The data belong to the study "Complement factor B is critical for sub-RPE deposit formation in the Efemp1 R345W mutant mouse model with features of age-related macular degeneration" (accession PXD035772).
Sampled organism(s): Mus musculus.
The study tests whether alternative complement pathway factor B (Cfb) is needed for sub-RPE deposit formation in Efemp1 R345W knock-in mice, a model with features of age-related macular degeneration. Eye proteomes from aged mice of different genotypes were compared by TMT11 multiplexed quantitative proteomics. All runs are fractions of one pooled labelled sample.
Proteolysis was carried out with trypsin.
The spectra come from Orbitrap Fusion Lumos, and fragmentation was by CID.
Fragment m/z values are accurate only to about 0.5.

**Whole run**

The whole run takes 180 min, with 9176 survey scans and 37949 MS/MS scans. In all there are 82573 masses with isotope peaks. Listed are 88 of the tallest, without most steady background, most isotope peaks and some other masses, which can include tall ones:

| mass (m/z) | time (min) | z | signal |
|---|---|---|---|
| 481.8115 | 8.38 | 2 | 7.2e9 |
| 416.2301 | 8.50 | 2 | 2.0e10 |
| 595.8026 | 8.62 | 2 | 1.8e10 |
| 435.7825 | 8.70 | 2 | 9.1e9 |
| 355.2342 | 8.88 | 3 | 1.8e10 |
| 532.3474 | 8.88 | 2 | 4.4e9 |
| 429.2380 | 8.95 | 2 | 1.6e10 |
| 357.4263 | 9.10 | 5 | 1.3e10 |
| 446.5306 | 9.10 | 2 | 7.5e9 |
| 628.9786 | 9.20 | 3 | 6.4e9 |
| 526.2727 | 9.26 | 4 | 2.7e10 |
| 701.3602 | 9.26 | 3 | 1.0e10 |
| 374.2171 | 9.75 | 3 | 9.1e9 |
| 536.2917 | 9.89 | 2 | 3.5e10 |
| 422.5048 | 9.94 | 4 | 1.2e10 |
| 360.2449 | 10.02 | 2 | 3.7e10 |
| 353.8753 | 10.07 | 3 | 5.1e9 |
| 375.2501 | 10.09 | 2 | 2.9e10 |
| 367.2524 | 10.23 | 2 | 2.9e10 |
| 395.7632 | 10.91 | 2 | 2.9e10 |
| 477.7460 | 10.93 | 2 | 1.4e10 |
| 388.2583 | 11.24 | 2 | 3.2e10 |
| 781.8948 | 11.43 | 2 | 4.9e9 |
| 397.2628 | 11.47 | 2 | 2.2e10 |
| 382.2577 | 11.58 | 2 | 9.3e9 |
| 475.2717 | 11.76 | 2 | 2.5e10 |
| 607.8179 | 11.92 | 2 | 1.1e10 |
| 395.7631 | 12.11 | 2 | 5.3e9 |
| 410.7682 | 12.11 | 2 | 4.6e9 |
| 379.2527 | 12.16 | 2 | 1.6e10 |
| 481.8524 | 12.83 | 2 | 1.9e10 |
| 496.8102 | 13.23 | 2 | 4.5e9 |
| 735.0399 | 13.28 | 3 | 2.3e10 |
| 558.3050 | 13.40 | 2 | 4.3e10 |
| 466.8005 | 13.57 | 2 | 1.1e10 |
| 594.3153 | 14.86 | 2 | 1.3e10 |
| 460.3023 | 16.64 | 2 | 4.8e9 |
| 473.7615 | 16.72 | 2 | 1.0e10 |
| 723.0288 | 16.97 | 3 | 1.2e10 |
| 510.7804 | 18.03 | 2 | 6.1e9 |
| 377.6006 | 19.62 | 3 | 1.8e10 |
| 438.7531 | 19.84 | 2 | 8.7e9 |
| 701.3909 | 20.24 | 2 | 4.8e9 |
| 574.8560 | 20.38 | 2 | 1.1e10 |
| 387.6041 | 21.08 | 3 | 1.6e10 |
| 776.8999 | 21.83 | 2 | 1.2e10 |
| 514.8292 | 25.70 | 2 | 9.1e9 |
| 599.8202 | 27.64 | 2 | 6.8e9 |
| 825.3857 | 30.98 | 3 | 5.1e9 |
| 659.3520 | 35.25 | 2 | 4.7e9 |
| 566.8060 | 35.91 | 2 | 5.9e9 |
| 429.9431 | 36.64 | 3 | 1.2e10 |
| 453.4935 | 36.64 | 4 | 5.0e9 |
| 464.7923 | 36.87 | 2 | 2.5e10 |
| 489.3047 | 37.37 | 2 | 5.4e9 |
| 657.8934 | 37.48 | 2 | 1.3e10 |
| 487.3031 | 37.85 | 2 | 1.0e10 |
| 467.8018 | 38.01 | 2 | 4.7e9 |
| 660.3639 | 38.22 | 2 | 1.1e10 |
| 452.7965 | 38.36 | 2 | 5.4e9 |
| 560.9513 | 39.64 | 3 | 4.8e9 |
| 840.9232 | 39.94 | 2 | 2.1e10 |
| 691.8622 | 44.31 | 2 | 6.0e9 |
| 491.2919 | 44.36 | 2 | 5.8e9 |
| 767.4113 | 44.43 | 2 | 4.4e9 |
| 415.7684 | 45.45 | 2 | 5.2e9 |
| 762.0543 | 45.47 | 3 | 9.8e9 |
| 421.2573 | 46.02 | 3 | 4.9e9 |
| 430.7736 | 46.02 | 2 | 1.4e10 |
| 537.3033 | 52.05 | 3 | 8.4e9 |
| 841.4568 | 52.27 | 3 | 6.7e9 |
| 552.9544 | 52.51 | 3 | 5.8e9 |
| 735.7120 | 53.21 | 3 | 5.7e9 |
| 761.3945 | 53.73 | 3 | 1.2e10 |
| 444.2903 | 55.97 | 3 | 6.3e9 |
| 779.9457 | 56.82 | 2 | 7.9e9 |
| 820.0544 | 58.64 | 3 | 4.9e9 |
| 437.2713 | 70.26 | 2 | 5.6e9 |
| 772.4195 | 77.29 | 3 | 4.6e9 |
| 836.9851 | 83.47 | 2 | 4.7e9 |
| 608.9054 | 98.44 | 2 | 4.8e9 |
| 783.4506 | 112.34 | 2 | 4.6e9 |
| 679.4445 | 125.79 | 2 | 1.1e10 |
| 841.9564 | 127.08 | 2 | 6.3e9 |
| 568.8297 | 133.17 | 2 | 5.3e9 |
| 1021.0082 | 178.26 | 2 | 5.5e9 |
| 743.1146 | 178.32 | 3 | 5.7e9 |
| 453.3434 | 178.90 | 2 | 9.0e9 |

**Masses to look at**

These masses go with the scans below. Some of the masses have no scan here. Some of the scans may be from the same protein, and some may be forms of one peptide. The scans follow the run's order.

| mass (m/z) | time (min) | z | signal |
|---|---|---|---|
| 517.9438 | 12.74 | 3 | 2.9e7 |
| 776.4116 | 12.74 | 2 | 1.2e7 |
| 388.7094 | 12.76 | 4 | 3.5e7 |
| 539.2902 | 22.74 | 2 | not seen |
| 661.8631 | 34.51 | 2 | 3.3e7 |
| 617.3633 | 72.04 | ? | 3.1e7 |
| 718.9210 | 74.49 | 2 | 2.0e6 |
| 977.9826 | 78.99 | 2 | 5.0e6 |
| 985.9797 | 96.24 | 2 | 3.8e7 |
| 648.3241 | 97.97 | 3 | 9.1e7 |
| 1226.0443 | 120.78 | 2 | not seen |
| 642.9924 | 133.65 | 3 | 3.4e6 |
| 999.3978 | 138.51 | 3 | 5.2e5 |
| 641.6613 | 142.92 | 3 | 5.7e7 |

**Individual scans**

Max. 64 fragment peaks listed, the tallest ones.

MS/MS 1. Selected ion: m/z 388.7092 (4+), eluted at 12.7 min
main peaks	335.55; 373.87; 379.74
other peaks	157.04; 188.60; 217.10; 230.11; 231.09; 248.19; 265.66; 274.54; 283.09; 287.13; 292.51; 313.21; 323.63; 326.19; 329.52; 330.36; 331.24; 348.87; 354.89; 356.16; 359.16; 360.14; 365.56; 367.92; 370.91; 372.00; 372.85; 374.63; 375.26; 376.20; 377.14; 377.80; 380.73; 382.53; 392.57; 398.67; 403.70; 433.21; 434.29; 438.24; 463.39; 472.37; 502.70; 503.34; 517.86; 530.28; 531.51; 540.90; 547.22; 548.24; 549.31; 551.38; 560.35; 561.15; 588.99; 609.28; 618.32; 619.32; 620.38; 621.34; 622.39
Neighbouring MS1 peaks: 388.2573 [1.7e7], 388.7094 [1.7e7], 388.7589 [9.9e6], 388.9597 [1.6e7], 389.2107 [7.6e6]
Candidate: [TMT6plex]-EIHHEEDGK[TMT6plex] (secure, 99%)
Source protein: High mobility group nucleosome-binding domain-containing protein 5 (Hmgn5, Q9JL35)
Peak identities: 373.87 -> b4^2, 335.55 -> b6^3, 376.20 -> y1, 433.21 -> y2, 359.16 -> b1, 502.70 -> b6^2, 560.35 -> b7^2, 438.24 -> b5^2, 548.24 -> y3, 377.14 -> y1 iso1, 530.28 -> y3-H2O, 360.14 -> b1 iso1, 609.28 -> b3, 434.29 -> y2 iso1, 549.31 -> y3 iso1

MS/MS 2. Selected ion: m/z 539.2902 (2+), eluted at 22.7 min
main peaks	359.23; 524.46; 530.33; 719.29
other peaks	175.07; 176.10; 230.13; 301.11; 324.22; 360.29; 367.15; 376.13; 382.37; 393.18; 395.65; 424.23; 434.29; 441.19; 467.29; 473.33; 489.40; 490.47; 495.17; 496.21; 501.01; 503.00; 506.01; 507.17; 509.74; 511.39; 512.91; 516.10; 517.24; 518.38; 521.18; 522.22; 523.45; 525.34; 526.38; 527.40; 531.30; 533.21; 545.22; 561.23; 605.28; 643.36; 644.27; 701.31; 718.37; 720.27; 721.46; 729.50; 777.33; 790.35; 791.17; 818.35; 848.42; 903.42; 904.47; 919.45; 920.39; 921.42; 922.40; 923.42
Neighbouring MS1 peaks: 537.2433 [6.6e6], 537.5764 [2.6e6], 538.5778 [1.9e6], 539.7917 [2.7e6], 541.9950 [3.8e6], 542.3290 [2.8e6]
Candidate: [TMT6plex]-ASESDALR (probable, 90%)
Source protein: Eukaryotic translation initiation factor 4 gamma 3 (Eif4g3, Q80XI3)
Peak identities: 719.29 -> b5, 359.23 -> y3, 530.33 -> p-H2O^2, 790.35 -> b6, 517.24 -> b3, 903.42 -> b7, 175.07 -> y1, 777.33 -> y7, 720.27 -> b5 iso1, 561.23 -> y5, 301.11 -> b1, 904.47 -> b7 iso1, 701.31 -> b5-H2O, 791.17 -> b6 iso1

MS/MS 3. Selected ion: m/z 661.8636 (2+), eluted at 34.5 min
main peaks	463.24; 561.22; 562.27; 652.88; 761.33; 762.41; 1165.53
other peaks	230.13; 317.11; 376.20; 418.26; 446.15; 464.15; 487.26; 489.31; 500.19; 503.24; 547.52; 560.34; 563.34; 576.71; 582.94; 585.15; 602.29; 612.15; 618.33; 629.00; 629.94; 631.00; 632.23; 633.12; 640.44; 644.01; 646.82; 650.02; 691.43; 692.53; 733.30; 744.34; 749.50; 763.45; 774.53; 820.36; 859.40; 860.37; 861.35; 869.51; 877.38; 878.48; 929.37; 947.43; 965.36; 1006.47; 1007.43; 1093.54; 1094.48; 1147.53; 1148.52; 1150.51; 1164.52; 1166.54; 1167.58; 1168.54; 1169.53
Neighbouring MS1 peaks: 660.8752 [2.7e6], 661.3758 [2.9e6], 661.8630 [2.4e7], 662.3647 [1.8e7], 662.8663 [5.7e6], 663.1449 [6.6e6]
Candidate: [TMT6plex]-SEDAEVSK[TMT6plex] (secure, 99%)
Source protein: High mobility group nucleosome-binding domain-containing protein 5 (Hmgn5, Q9JL35)
Peak identities: 561.22 -> b3, 762.41 -> y5, 761.33 -> b5, 652.88 -> p-H2O^2, 463.24 -> y2, 860.37 -> b6, 763.45 -> y5 iso1, 877.38 -> y6, 446.15 -> b2, 376.20 -> y1, 632.23 -> b4, 878.48 -> y6 iso1, 464.15 -> y2 iso1, 691.43 -> y4, 1006.47 -> y7, 947.43 -> b7, 317.11 -> b1, 861.35 -> b6 iso1, 692.53 -> y4 iso1, 733.30 -> a5, 929.37 -> b7-H2O, 1007.43 -> y7 iso1, 418.26 -> a2, 859.40 -> y6-H2O, 744.34 -> y5-H2O, 633.12 -> b4 iso1

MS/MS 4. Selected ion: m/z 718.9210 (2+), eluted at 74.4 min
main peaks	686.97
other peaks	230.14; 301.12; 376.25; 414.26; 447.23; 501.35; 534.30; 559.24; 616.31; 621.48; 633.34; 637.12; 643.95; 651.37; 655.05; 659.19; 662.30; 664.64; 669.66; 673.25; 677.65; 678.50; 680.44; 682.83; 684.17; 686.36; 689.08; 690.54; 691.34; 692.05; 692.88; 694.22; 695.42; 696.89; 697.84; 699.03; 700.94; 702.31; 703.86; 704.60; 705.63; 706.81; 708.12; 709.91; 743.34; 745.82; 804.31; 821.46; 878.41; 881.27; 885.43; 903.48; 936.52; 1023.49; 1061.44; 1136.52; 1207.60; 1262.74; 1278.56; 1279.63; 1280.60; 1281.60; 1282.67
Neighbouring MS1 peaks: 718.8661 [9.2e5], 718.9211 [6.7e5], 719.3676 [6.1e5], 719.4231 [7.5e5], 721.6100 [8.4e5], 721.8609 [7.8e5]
Candidate: [TMT6plex]-ALSDTSVSAK[TMT6plex] (secure, 98%)
Source protein: Retinitis pigmentosa 1-like 1 protein (Rp1l1, Q8CGM2)
Peak identities: 709.91 -> p-H2O^2, 616.31 -> b4, 821.46 -> y6, 534.30 -> y3, 376.25 -> y1, 1023.49 -> y8, 1136.52 -> y9, 903.48 -> b7, 414.26 -> b2, 301.12 -> b1, 702.31 -> y5-H2O, 804.31 -> b6, 447.23 -> y2, 885.43 -> b7-H2O, 633.34 -> y4

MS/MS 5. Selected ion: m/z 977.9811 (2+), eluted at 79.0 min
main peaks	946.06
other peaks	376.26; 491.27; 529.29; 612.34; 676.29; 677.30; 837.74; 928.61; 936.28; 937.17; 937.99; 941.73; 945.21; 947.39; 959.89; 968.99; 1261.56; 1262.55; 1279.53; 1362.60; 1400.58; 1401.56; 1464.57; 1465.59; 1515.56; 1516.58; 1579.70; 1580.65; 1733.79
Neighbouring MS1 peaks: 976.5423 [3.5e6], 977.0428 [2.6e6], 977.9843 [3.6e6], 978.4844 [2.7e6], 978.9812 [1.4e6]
Candidate: [TMT6plex]-LGEM[Oxidation]W[Oxidation]NNTAADDK[TMT6plex] (outside chance, 35%)
Source protein: High mobility group protein B1 (Hmgb1, P63158), if the peptide is right
Peak identities: 376.26 -> y1, 676.29 -> b4, 491.27 -> y2, 1579.70 -> b12, 1464.57 -> b11, 529.29 -> b3, 1580.65 -> b12 iso1, 1465.59 -> b11 iso1

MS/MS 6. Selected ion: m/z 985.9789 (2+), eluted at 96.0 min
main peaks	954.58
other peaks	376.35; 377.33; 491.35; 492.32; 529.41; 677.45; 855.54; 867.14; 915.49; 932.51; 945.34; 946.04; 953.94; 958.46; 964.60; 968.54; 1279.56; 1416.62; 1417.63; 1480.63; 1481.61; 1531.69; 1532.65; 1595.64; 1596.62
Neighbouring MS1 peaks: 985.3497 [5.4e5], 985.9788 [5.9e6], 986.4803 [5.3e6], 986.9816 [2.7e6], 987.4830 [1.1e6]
Candidate: [TMT6plex]-LGEM[Oxidation]W[Dioxidation]NNTAADDK[TMT6plex] (outside chance, 35%)
Source protein: High mobility group protein B1 (Hmgb1, P63158), if the peptide is right
Peak identities: 376.35 -> y1, 491.35 -> y2, 492.32 -> y2 iso1, 1595.64 -> b12, 529.41 -> b3, 377.33 -> y1 iso1, 1480.63 -> b11, 677.45 -> y4

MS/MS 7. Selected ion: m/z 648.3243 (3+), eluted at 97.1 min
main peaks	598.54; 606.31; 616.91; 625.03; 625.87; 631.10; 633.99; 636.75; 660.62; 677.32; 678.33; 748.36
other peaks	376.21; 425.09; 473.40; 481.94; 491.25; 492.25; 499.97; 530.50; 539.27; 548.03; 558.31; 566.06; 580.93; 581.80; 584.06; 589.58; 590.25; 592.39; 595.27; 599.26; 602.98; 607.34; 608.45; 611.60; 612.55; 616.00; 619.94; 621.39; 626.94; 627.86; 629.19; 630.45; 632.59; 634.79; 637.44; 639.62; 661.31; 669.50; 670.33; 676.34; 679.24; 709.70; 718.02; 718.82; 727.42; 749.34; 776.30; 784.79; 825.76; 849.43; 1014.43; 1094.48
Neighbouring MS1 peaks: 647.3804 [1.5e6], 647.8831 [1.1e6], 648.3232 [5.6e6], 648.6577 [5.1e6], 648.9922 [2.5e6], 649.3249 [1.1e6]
Candidate: [TMT6plex]-LGEM[Oxidation]W[Trp->Kynurenin]NNTAADDK[TMT6plex] (favoured, 80%)
Source protein: High mobility group protein B1 (Hmgb1, P63158), if the peptide is right
Peak identities: 625.03 -> b9-H2O^2, 677.32 -> y4, 606.31 -> y3, 598.54 -> b8^2, 633.99 -> b9^2, 748.36 -> y5, 678.33 -> y4 iso1, 491.25 -> y2, 669.50 -> b10^2, 607.34 -> y3 iso1, 749.34 -> y5 iso1, 376.21 -> y1, 548.03 -> b7^2, 539.27 -> y8^2, 676.34 -> b4, 849.43 -> y6, 492.25 -> y2 iso1, 1094.48 -> b7, 425.09 -> y6^2

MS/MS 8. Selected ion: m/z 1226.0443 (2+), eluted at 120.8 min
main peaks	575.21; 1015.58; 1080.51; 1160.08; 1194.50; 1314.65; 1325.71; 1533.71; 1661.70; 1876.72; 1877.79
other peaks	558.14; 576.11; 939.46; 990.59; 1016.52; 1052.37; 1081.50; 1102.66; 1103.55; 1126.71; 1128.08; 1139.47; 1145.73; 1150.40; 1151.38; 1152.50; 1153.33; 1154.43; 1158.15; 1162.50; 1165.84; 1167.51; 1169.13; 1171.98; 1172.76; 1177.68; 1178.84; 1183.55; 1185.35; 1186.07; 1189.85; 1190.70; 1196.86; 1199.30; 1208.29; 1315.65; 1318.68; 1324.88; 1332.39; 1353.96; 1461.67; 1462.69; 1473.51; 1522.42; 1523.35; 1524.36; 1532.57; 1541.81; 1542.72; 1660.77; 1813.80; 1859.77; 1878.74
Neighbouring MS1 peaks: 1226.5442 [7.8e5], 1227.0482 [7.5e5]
Candidate: [TMT6plex]-GHLDAELDAYM[Oxidation]AQTDPETND (probable, 90%)
Source protein: Chromatin target of PRMT1 protein (Chtop, Q9CY57)
Peak identities: 575.21 -> y5, 1314.65 -> b10, 1876.72 -> b15, 1080.51 -> b8, 1315.65 -> b10 iso1, 1081.50 -> b8 iso1, 1532.57 -> b12, 576.11 -> y5 iso1, 1461.67 -> b11, 558.14 -> y5-NH3, 1102.66 -> b18^2, 1660.77 -> b13, 1859.77 -> b15-NH3

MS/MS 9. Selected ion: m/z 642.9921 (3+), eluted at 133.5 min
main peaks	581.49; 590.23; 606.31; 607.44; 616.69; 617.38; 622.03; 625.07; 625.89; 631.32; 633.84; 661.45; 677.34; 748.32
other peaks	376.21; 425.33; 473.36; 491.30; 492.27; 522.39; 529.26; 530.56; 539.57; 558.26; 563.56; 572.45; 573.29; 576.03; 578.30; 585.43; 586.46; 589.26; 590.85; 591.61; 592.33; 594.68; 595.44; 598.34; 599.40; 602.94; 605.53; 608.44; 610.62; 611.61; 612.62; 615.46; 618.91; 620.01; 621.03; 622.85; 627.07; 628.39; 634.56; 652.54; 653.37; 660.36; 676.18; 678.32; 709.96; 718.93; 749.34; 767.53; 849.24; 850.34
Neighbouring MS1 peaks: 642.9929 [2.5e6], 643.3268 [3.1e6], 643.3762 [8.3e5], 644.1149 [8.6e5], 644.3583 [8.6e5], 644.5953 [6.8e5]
Candidate: [TMT6plex]-LGEMW[Trp->Kynurenin]NNTAADDK[TMT6plex] (probable, 90%)
Source protein: High mobility group protein B1 (Hmgb1, P63158)
Peak identities: 677.34 -> y4, 606.31 -> y3, 625.89 -> b9^2, 581.49 -> b8-H2O^2, 748.32 -> y5, 590.23 -> b8^2, 607.44 -> y3 iso1, 661.45 -> b10^2, 491.30 -> y2, 376.21 -> y1, 678.32 -> y4 iso1, 709.96 -> b11-H2O^2, 660.36 -> b4, 529.26 -> b3, 749.34 -> y5 iso1, 634.56 -> y9^2, 718.93 -> b11^2, 850.34 -> b5, 539.57 -> y8^2 or b7^2, 492.27 -> y2 iso1, 589.26 -> y3-NH3, 425.33 -> y6^2

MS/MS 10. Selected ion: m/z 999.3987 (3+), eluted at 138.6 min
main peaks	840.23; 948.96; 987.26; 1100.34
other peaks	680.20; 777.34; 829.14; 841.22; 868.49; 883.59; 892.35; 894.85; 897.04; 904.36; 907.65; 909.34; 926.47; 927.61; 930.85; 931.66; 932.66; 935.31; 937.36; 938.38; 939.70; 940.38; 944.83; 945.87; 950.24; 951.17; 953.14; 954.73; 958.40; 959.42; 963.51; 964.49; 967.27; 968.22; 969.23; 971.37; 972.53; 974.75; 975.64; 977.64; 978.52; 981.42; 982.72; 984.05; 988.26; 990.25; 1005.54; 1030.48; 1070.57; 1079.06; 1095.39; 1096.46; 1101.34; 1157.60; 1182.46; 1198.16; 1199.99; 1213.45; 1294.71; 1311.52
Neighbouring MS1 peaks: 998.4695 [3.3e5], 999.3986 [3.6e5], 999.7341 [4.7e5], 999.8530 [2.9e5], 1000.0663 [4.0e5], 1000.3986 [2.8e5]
Candidate: [TMT6plex]-C[Carbamidomethyl]C[Carbamidomethyl]NLC[Carbamidomethyl]GTSENDDQLLFC[Carbamidomethyl]DDC[Carbamidomethyl]DR (probable, 90%)
Source protein: Zinc finger protein ubi-d4 (Dpf2, Q61103)
Peak identities: 948.96 -> b14^2, 987.26 -> y7, 840.23 -> y6, 1100.34 -> y8, 1079.06 -> b16^2, 937.36 -> b5, 1095.39 -> b7, 940.38 -> b14-H2O^2 or b14-NH3^2, 988.26 -> y7 iso1, 777.34 -> b4, 1213.45 -> y9, 892.35 -> b13^2, 883.59 -> b13-H2O^2, 680.20 -> y5, 1311.52 -> b9, 841.22 -> y6 iso1, 938.38 -> b5 iso1, 1030.48 -> y17^2, 1182.46 -> b8, 1096.46 -> b7 iso1

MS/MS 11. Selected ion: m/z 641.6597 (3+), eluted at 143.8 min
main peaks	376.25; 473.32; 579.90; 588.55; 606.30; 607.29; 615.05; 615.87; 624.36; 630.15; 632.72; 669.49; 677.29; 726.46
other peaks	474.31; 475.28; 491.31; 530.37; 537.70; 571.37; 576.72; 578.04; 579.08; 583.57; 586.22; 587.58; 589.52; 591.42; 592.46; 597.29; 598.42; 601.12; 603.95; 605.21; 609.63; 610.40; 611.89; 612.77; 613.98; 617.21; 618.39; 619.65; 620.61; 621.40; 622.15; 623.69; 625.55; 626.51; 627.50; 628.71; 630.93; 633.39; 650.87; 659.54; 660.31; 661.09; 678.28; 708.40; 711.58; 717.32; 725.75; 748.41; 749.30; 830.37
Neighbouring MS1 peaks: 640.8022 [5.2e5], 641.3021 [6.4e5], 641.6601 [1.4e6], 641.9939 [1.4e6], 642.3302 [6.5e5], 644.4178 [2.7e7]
Against scan 9, this peptide measures about 4.00 Da lighter. Shared peaks include scan 9's y1, y2, y3, y4 and y5. Moved by the same mass, divided by the ion's charge: that scan's b8^2 to 588.55, b10^2 to 659.54, y9^2 to 632.72.
Candidate: [TMT6plex]-LGEMWNNTAADDK[TMT6plex] (secure, 99%)
Source protein: High mobility group protein B1 (Hmgb1, P63158)
Peak identities: 615.05 -> b9-H2O^2, 588.55 -> b8^2, 677.29 -> y4, 606.30 -> y3, 632.72 -> y9^2, 376.25 -> y1, 678.28 -> y4 iso1, 491.31 -> y2, 659.54 -> b10^2, 748.41 -> y5, 749.30 -> y5 iso1, 537.70 -> b7^2

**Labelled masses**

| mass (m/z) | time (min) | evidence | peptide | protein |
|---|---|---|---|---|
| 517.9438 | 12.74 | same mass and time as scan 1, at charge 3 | [TMT6plex]-EIHHEEDGK[TMT6plex] | Hmgn5 |
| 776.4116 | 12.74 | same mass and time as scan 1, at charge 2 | [TMT6plex]-EIHHEEDGK[TMT6plex] | Hmgn5 |
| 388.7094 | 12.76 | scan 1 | [TMT6plex]-EIHHEEDGK[TMT6plex] | Hmgn5 |
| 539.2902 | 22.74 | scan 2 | [TMT6plex]-ASESDALR | Eif4g3 |
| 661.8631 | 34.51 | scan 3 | [TMT6plex]-SEDAEVSK[TMT6plex] | Hmgn5 |
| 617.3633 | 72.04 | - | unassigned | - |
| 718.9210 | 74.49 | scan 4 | [TMT6plex]-ALSDTSVSAK[TMT6plex] | Rp1l1 |
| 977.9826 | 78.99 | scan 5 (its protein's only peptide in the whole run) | [TMT6plex]-LGEM[Oxidation]W[Oxidation]NNTAADDK[TMT6plex] (only a guess) | Hmgb1, if the peptide is right (rests on one peptide) |
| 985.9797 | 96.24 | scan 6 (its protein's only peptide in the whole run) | [TMT6plex]-LGEM[Oxidation]W[Dioxidation]NNTAADDK[TMT6plex] (only a guess) | Hmgb1, if the peptide is right (rests on one peptide) |
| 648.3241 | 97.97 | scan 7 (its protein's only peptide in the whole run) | [TMT6plex]-LGEM[Oxidation]W[Trp->Kynurenin]NNTAADDK[TMT6plex] (uncertain) | Hmgb1, if the peptide is right (rests on one peptide) |
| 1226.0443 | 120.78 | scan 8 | [TMT6plex]-GHLDAELDAYM[Oxidation]AQTDPETND | Chtop |
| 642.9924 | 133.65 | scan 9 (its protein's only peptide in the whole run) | [TMT6plex]-LGEMW[Trp->Kynurenin]NNTAADDK[TMT6plex] | Hmgb1 (rests on one peptide) |
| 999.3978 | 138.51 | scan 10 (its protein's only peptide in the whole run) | [TMT6plex]-C[Carbamidomethyl]C[Carbamidomethyl]NLC[Carbamidomethyl]GTSENDDQLLFC[Carbamidomethyl]DDC[Carbamidomethyl]DR | Dpf2 (rests on one peptide) |
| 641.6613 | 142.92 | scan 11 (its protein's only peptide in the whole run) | [TMT6plex]-LGEMWNNTAADDK[TMT6plex] | Hmgb1 (rests on one peptide) |

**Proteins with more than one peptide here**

- Scans 1 and 3: 2 peptides of High mobility group nucleosome-binding domain-containing protein 5 (Hmgn5, Q9JL35). These scans cover residues 167-174 and 273-281 of its 406 residues.